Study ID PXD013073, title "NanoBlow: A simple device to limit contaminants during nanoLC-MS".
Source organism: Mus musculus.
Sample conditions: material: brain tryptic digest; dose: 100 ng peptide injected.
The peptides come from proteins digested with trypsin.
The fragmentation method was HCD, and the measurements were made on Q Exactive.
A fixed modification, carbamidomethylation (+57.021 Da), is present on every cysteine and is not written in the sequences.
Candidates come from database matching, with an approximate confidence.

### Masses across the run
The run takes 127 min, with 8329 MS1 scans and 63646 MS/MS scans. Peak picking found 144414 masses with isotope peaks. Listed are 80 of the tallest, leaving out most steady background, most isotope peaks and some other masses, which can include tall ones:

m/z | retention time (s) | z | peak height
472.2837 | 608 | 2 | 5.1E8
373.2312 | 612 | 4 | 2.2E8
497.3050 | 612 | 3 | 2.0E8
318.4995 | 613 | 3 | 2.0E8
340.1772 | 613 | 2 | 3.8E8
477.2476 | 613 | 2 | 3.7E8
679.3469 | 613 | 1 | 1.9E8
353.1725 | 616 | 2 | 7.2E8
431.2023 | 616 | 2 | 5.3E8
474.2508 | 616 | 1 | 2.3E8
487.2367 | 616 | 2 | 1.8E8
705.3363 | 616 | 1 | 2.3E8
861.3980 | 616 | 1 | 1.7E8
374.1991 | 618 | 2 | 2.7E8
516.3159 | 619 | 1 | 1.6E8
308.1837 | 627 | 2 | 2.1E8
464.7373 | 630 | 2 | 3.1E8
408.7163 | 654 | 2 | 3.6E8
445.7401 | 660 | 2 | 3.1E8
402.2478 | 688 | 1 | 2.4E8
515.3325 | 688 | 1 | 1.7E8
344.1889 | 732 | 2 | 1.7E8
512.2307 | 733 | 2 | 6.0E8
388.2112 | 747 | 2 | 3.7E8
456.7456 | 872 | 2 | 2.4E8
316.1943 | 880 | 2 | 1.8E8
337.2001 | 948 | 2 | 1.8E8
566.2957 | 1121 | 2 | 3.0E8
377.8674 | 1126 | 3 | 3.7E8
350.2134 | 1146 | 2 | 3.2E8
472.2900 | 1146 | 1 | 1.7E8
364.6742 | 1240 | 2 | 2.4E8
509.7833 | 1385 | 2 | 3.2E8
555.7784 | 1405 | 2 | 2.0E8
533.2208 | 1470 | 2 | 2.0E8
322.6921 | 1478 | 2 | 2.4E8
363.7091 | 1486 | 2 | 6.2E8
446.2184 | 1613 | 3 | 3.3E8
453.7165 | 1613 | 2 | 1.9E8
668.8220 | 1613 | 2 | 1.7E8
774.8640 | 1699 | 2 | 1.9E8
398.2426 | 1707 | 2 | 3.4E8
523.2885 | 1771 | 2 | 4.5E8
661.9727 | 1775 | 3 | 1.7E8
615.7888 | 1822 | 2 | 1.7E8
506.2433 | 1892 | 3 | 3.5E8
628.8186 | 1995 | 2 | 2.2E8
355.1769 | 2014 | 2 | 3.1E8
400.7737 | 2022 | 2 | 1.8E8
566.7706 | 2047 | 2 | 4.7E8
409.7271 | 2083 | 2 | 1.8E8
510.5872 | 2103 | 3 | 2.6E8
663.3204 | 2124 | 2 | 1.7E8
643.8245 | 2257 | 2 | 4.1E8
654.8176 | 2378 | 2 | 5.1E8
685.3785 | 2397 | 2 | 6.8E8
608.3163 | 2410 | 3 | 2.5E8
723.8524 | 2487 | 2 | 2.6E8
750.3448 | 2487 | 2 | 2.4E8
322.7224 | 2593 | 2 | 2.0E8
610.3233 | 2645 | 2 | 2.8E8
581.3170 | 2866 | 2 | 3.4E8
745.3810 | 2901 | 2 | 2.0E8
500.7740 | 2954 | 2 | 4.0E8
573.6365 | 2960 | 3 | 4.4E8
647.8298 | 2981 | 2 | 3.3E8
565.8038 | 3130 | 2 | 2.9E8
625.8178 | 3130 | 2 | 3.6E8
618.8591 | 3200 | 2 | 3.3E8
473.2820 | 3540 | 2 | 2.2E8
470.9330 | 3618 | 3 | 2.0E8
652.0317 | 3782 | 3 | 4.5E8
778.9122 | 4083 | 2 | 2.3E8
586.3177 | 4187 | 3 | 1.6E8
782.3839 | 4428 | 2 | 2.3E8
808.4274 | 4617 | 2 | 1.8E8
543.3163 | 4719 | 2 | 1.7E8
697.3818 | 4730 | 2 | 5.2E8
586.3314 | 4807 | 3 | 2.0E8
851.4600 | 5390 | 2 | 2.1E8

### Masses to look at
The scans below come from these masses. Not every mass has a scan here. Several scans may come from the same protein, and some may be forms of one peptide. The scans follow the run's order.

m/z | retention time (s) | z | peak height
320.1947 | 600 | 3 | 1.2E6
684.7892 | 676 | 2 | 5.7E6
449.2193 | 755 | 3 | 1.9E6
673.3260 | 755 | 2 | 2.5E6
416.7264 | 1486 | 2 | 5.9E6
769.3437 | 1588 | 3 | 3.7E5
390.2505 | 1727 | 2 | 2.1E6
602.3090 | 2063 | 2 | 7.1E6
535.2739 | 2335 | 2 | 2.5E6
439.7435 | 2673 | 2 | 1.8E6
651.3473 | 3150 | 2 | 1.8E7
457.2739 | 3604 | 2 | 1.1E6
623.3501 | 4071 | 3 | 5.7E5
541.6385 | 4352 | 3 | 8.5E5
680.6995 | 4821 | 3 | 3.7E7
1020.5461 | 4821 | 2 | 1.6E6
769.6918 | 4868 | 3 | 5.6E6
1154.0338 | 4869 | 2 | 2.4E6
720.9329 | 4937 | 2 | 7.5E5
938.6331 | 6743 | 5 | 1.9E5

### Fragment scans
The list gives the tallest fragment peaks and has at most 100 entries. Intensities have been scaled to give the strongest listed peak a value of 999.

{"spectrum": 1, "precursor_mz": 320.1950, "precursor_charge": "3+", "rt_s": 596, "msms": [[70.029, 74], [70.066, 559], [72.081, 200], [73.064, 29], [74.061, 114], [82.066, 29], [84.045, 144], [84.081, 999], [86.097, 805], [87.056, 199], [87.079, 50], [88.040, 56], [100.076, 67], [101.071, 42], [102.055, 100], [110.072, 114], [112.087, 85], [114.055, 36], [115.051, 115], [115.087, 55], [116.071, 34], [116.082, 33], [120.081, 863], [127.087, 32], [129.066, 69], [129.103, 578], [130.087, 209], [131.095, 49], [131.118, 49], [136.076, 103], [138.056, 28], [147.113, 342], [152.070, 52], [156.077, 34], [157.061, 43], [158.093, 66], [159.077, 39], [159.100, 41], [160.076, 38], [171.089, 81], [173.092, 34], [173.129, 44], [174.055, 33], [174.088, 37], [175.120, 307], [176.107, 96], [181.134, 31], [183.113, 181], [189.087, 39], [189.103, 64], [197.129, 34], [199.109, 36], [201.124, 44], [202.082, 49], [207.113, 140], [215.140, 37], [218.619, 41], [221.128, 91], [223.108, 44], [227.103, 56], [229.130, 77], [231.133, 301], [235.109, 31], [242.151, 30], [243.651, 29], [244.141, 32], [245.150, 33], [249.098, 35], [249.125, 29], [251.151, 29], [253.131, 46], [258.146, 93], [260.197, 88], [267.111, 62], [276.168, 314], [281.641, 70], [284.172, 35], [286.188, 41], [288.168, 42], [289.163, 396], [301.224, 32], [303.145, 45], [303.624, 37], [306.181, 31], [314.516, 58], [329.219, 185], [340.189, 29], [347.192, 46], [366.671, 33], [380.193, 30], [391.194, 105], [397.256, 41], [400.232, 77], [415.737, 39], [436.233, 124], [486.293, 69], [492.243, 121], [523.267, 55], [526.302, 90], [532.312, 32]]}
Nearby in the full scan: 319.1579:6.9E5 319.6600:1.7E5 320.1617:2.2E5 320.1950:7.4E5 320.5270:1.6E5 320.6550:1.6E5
Potential peptides:
* KDTKPELK, 90%
Marked peaks:
imm. P: 70.066
y1²⁺: 74.061
imm. E-H2O: 84.045
imm. K-NH3: 84.081
imm. L/I: 86.097
imm. D: 88.040
imm. E: 102.055
b2-NH3²⁺: 114.055
y1-H2O: 129.103
y1-NH3: 130.087
y1: 147.113
b3²⁺: 173.092
b2-NH3: 227.103
y4²⁺: 243.651
y2: 260.197
precursor-NH3³⁺: 314.516
PEL internal: 340.189
y7²⁺: 415.737
y4: 486.293

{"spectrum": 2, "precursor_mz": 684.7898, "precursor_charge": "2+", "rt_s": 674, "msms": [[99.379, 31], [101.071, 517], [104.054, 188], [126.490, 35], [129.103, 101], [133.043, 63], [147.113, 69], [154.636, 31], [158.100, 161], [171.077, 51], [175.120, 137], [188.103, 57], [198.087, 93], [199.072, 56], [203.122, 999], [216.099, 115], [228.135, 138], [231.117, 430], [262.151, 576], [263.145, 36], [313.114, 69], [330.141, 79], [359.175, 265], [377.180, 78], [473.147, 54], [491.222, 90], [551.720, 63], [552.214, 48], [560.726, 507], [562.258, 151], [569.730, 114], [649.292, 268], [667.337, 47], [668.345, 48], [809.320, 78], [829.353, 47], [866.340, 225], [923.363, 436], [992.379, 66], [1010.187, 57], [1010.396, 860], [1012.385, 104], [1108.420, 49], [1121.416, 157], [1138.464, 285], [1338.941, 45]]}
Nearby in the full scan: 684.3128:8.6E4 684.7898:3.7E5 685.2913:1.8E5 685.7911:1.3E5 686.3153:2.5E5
Potential peptides:
* MVQSGGCSANDSR, 99%
Marked peaks:
imm. Q: 101.071
imm. M: 104.054
imm. C(cam): 133.043
y1: 175.120
QS-CO internal: 188.103
QS-H2O internal: 198.087
a2: 203.122
QS internal: 216.099
VQ internal: 228.135
b2: 231.117
y2: 262.151
QSGG internal: 330.141
b3: 359.175
y3: 377.180
y4: 491.222
y11-H2O²⁺: 560.726
y5: 562.258
y11²⁺: 569.730
y6: 649.292
y7: 809.320
y8: 866.340
y9: 923.363
y10: 1010.396
y11-NH3: 1121.416
y11: 1138.464

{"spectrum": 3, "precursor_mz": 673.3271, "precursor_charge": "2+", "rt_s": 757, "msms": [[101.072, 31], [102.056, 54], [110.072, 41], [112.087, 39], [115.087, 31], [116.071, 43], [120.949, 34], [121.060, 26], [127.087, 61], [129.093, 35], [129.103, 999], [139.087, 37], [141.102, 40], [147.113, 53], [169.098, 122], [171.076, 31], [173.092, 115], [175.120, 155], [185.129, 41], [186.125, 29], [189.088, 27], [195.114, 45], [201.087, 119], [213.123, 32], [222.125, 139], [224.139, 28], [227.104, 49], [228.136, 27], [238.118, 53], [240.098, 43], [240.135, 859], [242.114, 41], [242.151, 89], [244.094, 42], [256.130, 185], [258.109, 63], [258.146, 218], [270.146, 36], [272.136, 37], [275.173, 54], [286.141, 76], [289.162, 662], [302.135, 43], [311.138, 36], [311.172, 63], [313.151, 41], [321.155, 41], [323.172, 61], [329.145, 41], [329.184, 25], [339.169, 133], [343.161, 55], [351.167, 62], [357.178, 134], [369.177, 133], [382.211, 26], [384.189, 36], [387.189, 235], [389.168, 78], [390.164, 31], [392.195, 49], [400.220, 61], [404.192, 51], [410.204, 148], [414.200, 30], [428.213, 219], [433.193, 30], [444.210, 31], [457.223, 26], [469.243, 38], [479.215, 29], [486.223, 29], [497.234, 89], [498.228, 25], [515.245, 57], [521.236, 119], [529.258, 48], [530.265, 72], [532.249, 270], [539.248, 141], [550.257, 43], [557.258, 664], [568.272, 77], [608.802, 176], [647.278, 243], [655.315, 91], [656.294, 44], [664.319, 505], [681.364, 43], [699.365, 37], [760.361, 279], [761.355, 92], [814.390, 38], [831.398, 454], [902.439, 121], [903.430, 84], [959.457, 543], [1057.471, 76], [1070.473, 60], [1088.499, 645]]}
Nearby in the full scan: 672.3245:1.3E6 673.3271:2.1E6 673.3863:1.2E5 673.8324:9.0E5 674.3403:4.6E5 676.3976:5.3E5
Potential peptides:
* EKEGAALDQDNR, 99%
Marked peaks:
imm. Q: 101.072
a1: 102.056
imm. R-NH3: 112.087
y1: 175.120
AL internal: 185.129
EGA-H2O internal: 240.098
b2-H2O: 240.135
DQ internal: 244.094
EGA internal: 258.109
b2: 258.146
y2-NH3: 272.136
y2: 289.162
EGAA internal: 329.145
LDQ internal: 357.178
b3-H2O: 369.177
b3: 387.189
y3: 404.192
ALDQ internal: 428.213
b4: 444.210
b5-H2O: 497.234
b5: 515.245
y4: 532.249
b6-H2O: 568.272
y11²⁺: 608.802
y5: 647.278
precursor-H2O²⁺: 664.319
b7-H2O: 681.364
b7: 699.365
y6: 760.361
b8: 814.390
y7: 831.398
y8: 902.439
y9: 959.457
y10: 1088.499

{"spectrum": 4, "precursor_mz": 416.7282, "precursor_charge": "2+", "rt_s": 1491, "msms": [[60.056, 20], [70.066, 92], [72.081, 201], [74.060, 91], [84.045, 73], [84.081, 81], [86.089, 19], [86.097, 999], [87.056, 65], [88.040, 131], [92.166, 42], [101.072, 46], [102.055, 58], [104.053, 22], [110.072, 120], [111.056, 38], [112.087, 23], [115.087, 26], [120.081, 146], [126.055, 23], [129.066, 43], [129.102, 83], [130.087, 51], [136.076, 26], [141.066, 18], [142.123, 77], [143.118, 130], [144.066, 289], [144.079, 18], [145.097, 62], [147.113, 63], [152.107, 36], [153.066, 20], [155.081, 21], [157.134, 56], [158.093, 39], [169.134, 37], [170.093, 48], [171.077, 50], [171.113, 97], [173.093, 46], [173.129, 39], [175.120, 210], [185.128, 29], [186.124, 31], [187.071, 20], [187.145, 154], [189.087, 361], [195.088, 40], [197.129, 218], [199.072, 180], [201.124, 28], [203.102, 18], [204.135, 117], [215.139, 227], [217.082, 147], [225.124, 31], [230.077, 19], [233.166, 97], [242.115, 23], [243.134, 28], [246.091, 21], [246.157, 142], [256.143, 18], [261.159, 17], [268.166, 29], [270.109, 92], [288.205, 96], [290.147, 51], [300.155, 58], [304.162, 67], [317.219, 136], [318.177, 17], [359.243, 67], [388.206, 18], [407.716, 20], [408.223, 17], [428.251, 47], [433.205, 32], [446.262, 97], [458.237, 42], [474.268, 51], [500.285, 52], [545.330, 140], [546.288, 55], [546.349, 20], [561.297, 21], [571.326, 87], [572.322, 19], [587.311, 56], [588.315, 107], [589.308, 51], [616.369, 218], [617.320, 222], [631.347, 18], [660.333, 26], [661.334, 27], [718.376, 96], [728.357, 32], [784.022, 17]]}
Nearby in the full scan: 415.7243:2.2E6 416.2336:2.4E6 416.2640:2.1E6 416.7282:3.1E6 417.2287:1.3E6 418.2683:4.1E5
Potential peptides:
* DTAVELGK, 99%
Marked peaks:
imm. V: 72.081
imm. T: 74.060
imm. E-H2O: 84.045
imm. K-NH3: 84.081
imm. L/I: 86.097
a1: 88.040
imm. E: 102.055
y1-H2O: 129.102
y1-NH3: 130.087
y1: 147.113
y2-H2O: 186.124
a2: 189.087
b2-H2O: 199.072
y2: 204.135
b2: 217.082
b3-H2O: 270.109
AVE internal: 300.155
y3: 317.219
precursor-H2O²⁺: 407.716
y4-H2O: 428.251
y4: 446.262
y5: 545.330
y6: 616.369

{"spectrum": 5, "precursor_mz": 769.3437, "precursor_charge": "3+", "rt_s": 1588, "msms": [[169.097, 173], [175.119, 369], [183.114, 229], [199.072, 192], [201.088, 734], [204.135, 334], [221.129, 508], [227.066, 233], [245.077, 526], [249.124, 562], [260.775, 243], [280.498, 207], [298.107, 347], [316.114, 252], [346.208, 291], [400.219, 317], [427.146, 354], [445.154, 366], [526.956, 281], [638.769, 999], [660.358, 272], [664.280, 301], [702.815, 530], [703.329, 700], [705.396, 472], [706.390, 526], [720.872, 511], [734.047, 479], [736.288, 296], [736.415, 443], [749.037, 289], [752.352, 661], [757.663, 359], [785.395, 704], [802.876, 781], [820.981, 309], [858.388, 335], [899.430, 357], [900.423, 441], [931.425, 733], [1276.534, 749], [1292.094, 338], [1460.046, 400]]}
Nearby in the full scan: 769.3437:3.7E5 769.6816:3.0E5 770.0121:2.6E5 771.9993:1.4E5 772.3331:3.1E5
Potential peptides:
* EDAEEQTVKPGPEEAM(ox)SEEGK, 90%
Marked peaks:
y2: 204.135
b2-H2O: 227.066
b2: 245.077
b3-H2O: 298.107
b3: 316.114
b4-H2O: 427.146
b4: 445.154
y12²⁺: 638.769
y13²⁺: 702.815
y7-CH4SO: 703.329
y14²⁺: 752.352
y15²⁺: 802.876
y16-NH3²⁺: 858.388
y17-CH4SO²⁺: 899.430
y17²⁺: 931.425
y12: 1276.534

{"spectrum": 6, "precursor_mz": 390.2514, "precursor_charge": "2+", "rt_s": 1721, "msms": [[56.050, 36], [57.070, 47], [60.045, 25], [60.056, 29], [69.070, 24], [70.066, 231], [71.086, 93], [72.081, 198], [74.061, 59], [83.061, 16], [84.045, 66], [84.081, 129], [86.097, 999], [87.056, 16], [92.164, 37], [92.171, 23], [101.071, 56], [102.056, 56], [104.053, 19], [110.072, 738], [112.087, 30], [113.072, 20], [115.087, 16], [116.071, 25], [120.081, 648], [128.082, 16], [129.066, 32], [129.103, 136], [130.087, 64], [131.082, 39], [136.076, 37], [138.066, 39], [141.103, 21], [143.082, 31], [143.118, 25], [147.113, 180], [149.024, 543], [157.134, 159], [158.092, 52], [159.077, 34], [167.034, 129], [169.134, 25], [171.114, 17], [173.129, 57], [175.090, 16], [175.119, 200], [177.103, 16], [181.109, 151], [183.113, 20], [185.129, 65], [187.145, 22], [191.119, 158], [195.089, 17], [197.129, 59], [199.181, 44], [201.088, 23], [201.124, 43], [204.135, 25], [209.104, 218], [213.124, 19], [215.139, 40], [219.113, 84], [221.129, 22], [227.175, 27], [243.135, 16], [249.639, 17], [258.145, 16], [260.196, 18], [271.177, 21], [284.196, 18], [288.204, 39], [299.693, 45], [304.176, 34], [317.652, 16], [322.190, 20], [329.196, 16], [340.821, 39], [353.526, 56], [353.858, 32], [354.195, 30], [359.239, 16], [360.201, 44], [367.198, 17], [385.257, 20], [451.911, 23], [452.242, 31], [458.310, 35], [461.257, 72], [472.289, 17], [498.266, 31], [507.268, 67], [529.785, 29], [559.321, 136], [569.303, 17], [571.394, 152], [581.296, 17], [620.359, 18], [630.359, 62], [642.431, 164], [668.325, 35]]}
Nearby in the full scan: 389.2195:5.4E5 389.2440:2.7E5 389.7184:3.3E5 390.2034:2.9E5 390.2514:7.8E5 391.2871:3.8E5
Potential peptides:
* HALVALR, 99%
Marked peaks:
imm. V: 72.081
imm. L/I: 86.097
imm. H: 110.072
imm. R-NH3: 112.087
y1-NH3: 158.092
y1: 175.119
a2: 181.109
b2: 209.104
y2-NH3: 271.177
ALV internal: 284.196
y2: 288.204
b3-H2O: 304.176
b3: 322.190
y3: 359.239
y4: 458.310
y5: 571.394
y6: 642.431

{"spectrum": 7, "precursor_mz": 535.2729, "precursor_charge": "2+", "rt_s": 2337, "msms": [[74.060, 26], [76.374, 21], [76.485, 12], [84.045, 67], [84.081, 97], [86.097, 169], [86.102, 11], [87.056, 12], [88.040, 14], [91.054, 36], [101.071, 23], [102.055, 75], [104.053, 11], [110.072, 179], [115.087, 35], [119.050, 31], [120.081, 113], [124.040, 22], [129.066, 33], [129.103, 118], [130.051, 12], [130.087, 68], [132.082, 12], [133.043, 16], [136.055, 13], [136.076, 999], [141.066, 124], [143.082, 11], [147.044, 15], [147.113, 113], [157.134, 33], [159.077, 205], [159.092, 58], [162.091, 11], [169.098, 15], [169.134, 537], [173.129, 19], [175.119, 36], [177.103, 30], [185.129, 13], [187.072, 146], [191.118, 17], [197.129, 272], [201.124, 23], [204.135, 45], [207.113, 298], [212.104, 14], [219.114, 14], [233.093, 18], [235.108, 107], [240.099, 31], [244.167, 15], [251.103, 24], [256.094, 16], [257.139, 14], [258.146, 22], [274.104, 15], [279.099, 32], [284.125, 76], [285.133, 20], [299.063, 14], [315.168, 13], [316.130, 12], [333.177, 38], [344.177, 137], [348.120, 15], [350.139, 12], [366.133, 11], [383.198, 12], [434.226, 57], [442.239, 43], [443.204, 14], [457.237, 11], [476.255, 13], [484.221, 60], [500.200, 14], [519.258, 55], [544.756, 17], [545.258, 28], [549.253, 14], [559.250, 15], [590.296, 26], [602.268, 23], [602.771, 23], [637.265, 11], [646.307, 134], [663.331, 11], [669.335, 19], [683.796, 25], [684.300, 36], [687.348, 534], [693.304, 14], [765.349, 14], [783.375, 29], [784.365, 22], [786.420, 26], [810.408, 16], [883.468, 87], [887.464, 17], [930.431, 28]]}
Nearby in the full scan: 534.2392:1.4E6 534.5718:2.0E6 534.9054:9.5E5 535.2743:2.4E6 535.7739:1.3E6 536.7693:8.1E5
Potential peptides:
* GEPVPAWEGK, 99%
Marked peaks:
imm. E-H2O: 84.045
imm. K-NH3: 84.081
imm. E: 102.055
y1-H2O: 129.103
y1-NH3: 130.087
y1: 147.113
a2: 159.077
imm. W: 159.092
b2: 187.072
y2: 204.135
b3: 284.125
y3-H2O: 315.168
y3: 333.177
y6²⁺: 344.177
b4: 383.198
y8²⁺: 442.239
PAWE internal: 484.221
y4: 519.258
y5: 590.296
y6-H2O: 669.335
y6: 687.348
y7: 786.420
y8: 883.468
Likely co-fragmented peptide: YAYDSAFHPDTGEK/3 at m/z 534.23, with b2 235.108, y4 434.226, y5 549.253, y6 646.307, y8 930.431

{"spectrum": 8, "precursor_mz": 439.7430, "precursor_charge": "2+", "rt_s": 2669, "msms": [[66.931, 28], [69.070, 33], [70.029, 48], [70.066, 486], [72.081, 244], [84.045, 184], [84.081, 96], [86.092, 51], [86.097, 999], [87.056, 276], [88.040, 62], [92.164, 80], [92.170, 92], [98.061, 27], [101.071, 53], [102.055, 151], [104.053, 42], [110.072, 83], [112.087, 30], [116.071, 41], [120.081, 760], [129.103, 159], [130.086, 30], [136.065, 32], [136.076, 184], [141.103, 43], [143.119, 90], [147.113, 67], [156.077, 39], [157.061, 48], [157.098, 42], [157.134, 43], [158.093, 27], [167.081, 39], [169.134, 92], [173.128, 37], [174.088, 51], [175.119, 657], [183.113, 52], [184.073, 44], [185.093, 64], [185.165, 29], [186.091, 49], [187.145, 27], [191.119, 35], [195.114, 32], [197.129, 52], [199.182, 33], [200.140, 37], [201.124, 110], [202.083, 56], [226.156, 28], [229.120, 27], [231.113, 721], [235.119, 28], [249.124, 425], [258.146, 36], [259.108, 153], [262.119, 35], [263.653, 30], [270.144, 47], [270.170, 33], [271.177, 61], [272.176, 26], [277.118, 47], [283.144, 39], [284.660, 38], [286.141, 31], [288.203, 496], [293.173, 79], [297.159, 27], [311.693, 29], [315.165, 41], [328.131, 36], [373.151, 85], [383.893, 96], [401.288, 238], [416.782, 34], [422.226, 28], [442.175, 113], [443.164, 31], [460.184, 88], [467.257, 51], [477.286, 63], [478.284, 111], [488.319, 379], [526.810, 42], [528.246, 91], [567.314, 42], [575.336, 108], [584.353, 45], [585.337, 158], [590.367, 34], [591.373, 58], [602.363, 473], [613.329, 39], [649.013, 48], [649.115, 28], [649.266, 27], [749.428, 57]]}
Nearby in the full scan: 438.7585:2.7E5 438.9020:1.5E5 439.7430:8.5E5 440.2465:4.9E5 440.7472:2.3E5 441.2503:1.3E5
Potential peptides:
* EFNSLIR, 99%
Marked peaks:
imm. E-H2O: 84.045
imm. L/I: 86.097
imm. N: 87.056
a1: 102.055
imm. R-NH3: 112.087
imm. F: 120.081
y1-NH3: 158.093
SL-CO internal: 173.128
NS-CO internal: 174.088
y1: 175.119
SL-H2O internal: 183.113
NS-H2O internal: 184.073
SL internal: 201.124
NS internal: 202.083
a2: 249.124
b2-H2O: 259.108
FN internal: 262.119
y2-NH3: 271.177
b2: 277.118
y2: 288.203
y5-NH3²⁺: 293.173
NSL internal: 315.165
b3-H2O: 373.151
y3: 401.288
b4-H2O: 460.184
y4: 488.319
y5-H2O: 584.353
y5-NH3: 585.337
y5: 602.363
y6: 749.428

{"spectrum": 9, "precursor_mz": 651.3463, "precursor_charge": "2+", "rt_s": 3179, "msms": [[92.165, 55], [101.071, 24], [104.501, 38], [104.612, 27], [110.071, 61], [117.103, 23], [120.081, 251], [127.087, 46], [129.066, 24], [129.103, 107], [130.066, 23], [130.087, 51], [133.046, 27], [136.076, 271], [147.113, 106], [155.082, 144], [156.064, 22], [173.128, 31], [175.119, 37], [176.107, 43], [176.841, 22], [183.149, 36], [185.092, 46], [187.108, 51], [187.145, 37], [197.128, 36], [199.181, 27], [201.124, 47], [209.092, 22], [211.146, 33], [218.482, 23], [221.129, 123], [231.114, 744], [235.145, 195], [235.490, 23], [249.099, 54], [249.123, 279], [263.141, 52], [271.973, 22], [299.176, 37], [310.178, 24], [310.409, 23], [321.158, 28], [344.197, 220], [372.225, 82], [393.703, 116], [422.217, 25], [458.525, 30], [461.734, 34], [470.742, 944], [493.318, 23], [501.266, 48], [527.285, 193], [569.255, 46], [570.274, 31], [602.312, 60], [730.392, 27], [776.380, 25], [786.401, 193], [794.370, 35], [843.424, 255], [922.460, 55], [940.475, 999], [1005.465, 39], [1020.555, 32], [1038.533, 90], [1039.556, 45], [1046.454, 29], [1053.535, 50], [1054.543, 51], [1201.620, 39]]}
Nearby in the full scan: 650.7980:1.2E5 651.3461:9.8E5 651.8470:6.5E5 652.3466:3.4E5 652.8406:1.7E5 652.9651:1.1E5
Potential peptides:
* FTLPGPSTEGPAK, 99%
Marked peaks:
imm. F: 120.081
PG-CO internal: 127.087
y1-H2O: 129.103
y1-NH3: 130.087
y1: 147.113
PG internal: 155.082
LP-CO internal: 183.149
PS internal: 185.092
y2-NH3: 201.124
LP internal: 211.146
a2: 221.129
b2-H2O: 231.114
b2: 249.123
b3-H2O: 344.197
y4: 372.225
y8²⁺: 393.703
y9²⁺: 422.217
y10-H2O²⁺: 461.734
y10²⁺: 470.742
y5: 501.266
y11²⁺: 527.285
PGPSTE internal: 569.255
y6: 602.312
y8: 786.401
y9: 843.424
y10-H2O: 922.460
y10: 940.475

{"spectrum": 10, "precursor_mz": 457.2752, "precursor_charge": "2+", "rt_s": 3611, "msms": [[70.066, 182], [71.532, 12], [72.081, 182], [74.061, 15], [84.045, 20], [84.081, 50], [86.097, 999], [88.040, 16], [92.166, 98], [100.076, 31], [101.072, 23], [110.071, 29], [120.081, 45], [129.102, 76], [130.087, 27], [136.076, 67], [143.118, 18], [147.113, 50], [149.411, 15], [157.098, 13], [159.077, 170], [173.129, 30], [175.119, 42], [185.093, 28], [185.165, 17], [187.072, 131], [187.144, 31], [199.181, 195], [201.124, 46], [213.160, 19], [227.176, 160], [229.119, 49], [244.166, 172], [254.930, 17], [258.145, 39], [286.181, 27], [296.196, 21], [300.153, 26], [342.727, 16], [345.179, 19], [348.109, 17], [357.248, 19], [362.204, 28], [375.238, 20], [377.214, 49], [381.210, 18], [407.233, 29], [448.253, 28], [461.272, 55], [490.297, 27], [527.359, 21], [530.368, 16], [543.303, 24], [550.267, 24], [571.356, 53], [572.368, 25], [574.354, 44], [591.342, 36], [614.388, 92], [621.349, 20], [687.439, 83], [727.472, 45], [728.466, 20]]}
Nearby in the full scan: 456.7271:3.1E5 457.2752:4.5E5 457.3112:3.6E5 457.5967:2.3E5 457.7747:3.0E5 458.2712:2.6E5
Potential peptides:
* DALSAVLPK, 99%
Marked peaks:
imm. P: 70.066
imm. V: 72.081
imm. K-NH3: 84.081
imm. L/I: 86.097
a1: 88.040
y1-H2O: 129.102
y1-NH3: 130.087
y1: 147.113
a2: 159.077
LS-CO internal: 173.129
VL-CO internal: 185.165
b2: 187.072
LS internal: 201.124
VL internal: 213.160
y2: 244.166
SAV internal: 258.145
b3: 300.153
y3: 357.248
y5: 527.359
y6: 614.388
y7: 727.472

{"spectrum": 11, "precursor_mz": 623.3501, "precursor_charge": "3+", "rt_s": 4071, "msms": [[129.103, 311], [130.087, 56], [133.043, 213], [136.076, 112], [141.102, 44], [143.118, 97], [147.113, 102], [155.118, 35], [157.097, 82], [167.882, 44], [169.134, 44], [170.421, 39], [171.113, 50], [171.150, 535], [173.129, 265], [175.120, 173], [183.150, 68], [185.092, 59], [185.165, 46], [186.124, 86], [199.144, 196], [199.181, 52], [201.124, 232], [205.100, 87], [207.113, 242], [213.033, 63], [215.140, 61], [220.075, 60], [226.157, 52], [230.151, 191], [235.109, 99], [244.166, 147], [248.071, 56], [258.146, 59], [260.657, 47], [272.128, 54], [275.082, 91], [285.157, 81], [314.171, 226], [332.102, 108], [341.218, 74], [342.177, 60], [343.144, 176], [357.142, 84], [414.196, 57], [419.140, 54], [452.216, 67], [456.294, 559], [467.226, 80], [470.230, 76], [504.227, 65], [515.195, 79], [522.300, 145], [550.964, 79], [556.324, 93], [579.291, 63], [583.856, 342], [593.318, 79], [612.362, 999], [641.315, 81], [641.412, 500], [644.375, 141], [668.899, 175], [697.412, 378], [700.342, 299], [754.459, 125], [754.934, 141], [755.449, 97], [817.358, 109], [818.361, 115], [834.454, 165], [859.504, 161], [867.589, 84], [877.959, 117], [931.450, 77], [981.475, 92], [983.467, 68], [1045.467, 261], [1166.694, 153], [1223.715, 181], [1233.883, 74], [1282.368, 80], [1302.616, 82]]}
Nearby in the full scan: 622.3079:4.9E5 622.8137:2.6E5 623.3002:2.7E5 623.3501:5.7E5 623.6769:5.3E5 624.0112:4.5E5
Potential peptides:
* LSCNGLGPSDLLGKPLAR, 90%
Marked peaks:
imm. C(cam): 133.043
a2: 173.129
y1: 175.120
b2: 201.124
NGL internal: 285.157
CNG internal: 332.102
NGLG internal: 342.177
b3-H2O: 343.144
GPSD internal: 357.142
y4: 456.294
b5-NH3: 515.195
y11²⁺: 583.856
y12²⁺: 612.362
y6: 641.412
y13²⁺: 668.899
y14²⁺: 697.412
y16²⁺: 834.454
y8: 867.589
y11: 1166.694
y12: 1223.715

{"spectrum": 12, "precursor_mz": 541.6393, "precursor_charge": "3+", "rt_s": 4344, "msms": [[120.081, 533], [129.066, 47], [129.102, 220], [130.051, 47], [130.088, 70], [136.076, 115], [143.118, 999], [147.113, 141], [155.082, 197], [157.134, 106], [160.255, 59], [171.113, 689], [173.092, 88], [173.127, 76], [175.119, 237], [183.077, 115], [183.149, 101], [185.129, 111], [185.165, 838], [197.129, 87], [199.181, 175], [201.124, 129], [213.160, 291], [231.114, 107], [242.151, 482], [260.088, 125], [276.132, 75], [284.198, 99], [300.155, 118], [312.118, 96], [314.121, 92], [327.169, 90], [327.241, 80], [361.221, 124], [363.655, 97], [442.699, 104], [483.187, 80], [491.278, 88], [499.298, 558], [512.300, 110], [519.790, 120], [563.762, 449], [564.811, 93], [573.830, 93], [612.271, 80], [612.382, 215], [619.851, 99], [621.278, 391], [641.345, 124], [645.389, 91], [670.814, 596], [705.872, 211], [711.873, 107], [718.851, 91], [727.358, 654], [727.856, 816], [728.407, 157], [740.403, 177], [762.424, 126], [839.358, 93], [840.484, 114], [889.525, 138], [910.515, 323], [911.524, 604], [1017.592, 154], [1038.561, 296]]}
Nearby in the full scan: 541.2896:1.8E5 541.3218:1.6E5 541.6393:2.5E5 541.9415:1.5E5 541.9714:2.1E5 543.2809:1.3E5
Potential peptides:
* VLGDSLGAGIVEHLSR, 99%
Marked peaks:
y1: 175.119
a2: 185.165
b2: 213.160
LGA internal: 242.151
GDS internal: 260.088
y9²⁺: 491.278
y4: 512.300
y10²⁺: 519.790
y12²⁺: 619.851
y5: 641.345
y14²⁺: 705.872
y6: 740.403
y15²⁺: 762.424
y8: 910.515
y10: 1038.561

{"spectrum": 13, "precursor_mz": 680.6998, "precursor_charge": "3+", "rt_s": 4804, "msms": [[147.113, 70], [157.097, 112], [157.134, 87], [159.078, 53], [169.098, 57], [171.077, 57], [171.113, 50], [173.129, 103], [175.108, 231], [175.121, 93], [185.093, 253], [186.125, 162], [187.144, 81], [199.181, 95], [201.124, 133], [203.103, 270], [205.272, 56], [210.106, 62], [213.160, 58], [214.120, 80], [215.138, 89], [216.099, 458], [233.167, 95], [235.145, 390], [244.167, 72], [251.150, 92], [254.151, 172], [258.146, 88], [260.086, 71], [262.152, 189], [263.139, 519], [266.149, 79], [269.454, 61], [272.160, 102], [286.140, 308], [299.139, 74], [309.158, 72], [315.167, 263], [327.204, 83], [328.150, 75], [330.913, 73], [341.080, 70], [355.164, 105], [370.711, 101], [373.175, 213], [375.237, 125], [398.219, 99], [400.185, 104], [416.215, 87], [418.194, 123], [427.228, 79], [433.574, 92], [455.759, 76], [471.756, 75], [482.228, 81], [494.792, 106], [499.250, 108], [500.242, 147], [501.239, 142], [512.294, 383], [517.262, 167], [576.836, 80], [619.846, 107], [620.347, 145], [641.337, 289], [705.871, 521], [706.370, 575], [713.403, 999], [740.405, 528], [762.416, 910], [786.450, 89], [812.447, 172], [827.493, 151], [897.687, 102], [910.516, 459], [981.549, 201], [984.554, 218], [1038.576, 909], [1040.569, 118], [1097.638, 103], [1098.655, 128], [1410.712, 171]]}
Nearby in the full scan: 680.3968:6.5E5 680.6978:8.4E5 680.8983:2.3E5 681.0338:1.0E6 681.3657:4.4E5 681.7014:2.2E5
Against scan 12, this peptide measures about 417.18 Da heavier. Recurring here: scan 12's y4, y5, y6, y8, y10, y12²⁺, y14²⁺ and y15²⁺.
Potential peptides:
* TTTNVLGDSLGAGIVEHLSR, 99%
Marked peaks:
LG internal: 171.113
SL-CO internal: 173.129
a2: 175.108
y1: 175.121
b2-H2O: 185.093
NV-CO internal: 186.125
SL internal: 201.124
b2: 203.103
VL internal: 213.160
NV internal: 214.120
TN internal: 216.099
HL internal: 251.150
SLG internal: 258.146
GDS internal: 260.086
y2: 262.152
b3-H2O: 286.140
TNV internal: 315.167
NVL internal: 327.204
y6²⁺: 370.711
LGDS internal: 373.175
y3: 375.237
b4-H2O: 400.185
TTNV internal: 416.215
b4: 418.194
y8²⁺: 455.759
b5-H2O: 499.250
b5-NH3: 500.242
y4: 512.294
b5: 517.262
y12²⁺: 619.846
y12²⁺+i: 620.347
y5: 641.337
y14²⁺: 705.871
y14²⁺+i: 706.370
y6: 740.405
y15²⁺: 762.416
y8: 910.516
y9: 981.549
y10: 1038.576

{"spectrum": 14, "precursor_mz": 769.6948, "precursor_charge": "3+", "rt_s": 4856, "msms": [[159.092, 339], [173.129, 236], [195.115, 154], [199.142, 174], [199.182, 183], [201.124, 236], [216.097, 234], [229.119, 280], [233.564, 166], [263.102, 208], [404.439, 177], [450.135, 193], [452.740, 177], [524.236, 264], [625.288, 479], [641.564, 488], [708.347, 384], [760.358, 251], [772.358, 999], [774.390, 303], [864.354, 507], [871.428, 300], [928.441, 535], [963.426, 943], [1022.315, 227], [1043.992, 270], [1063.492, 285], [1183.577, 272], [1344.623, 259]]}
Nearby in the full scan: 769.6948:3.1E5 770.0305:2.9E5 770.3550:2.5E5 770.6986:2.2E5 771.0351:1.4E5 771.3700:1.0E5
Potential peptides:
* WGEAGAEYVVESTGVFTTM(ox)EK, 90%
Marked peaks:
imm. W: 159.092
VE-CO internal: 201.124
VE internal: 229.119
y4: 524.236
y5: 625.288
y6: 772.358
b8: 864.354
y7: 871.428
y8: 928.441
b9: 963.426
y12: 1344.623

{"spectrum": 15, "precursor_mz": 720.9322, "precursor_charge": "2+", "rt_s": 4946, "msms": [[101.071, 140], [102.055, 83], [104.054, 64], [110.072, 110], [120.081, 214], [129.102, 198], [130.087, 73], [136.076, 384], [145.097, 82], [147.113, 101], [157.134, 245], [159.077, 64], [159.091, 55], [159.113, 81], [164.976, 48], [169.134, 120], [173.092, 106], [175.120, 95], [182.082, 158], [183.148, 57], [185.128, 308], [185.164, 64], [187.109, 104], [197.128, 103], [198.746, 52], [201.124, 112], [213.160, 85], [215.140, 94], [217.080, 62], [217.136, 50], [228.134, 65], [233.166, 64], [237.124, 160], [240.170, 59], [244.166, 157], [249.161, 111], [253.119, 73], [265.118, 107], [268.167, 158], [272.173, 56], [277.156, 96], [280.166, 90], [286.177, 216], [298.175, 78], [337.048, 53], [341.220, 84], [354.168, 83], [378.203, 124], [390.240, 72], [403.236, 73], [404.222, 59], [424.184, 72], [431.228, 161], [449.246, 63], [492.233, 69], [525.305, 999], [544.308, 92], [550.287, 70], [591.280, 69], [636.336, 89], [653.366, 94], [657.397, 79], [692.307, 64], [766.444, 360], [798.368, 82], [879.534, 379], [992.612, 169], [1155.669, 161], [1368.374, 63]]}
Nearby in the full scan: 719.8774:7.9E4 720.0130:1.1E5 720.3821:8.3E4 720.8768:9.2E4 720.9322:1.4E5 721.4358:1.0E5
Potential peptides:
* ALTYLLLQPPSPK, 99%
Marked peaks:
imm. Q: 101.071
y1-H2O: 129.102
y1-NH3: 130.087
imm. Y: 136.076
y1: 147.113
a2: 157.134
b2: 185.128
LT-H2O internal: 197.128
LT internal: 215.140
TY-CO internal: 237.124
y2: 244.166
YL-CO internal: 249.161
TY internal: 265.118
b3-H2O: 268.167
YL internal: 277.156
b3: 286.177
LTY internal: 378.203
YLL internal: 390.240
b4-H2O: 431.228
b4: 449.246
y5: 525.305
b5-H2O: 544.308
y6-NH3: 636.336
y6: 653.366
b6-H2O: 657.397
y7: 766.444
y8: 879.534
y9: 992.612
y10: 1155.669

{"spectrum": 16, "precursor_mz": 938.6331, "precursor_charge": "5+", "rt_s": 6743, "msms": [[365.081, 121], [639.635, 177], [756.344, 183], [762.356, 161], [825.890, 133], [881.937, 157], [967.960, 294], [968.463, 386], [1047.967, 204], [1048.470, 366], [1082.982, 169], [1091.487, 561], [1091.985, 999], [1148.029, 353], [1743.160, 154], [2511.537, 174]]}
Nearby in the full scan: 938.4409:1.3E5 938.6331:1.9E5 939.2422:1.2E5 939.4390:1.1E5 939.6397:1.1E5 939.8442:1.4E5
Potential peptides: unassigned

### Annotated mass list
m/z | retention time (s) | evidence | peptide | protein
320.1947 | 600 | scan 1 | KDTKPELK | Map1a
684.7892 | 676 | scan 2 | MVQSGGCSANDSR | Cadps
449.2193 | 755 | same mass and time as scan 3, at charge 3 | EKEGAALDQDNR | Map1a
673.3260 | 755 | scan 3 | EKEGAALDQDNR | Map1a
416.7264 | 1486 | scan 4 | DTAVELGK | Map1a
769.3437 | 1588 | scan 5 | EDAEEQTVKPGPEEAM(ox)SEEGK | Map1a
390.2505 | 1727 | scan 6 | HALVALR | Pde2a
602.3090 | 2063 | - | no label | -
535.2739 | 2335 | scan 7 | GEPVPAWEGK | Map1a
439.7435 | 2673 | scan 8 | EFNSLIR | Atp2b4
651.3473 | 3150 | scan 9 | FTLPGPSTEGPAK | Rogdi
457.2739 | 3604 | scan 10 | DALSAVLPK | Pde2a
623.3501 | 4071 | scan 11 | LSCNGLGPSDLLGKPLAR | Pde2a
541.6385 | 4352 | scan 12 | VLGDSLGAGIVEHLSR | Slc1a3
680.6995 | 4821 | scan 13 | TTTNVLGDSLGAGIVEHLSR | Slc1a3
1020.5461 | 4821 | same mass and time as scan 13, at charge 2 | TTTNVLGDSLGAGIVEHLSR | Slc1a3
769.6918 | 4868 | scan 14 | WGEAGAEYVVESTGVFTTM(ox)EK | Gapdh
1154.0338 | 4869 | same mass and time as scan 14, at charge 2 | WGEAGAEYVVESTGVFTTM(ox)EK | Gapdh
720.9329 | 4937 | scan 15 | ALTYLLLQPPSPK | Wdr7
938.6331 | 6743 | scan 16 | no label | -

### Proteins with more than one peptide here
- Scans 1, 3, 4, 5 and 7: 5 peptides of Microtubule-associated protein 1A (Map1a, Q9QYR6). These scans cover residues 450-457, 1036-1056, 1404-1411, 1531-1542 and 1638-1647 of its 2776 residues.
- Scans 6, 10 and 11: 3 peptides of cGMP-dependent 3',5'-cyclic phosphodiesterase (Pde2a, Q922S4). These scans cover residues 67-75, 115-132 and 181-187 of its 939 residues.
- Scans 12 and 13: 2 peptides of Excitatory amino acid transporter 1 (Slc1a3, P56564). These scans cover residues 480-499 of its 543 residues.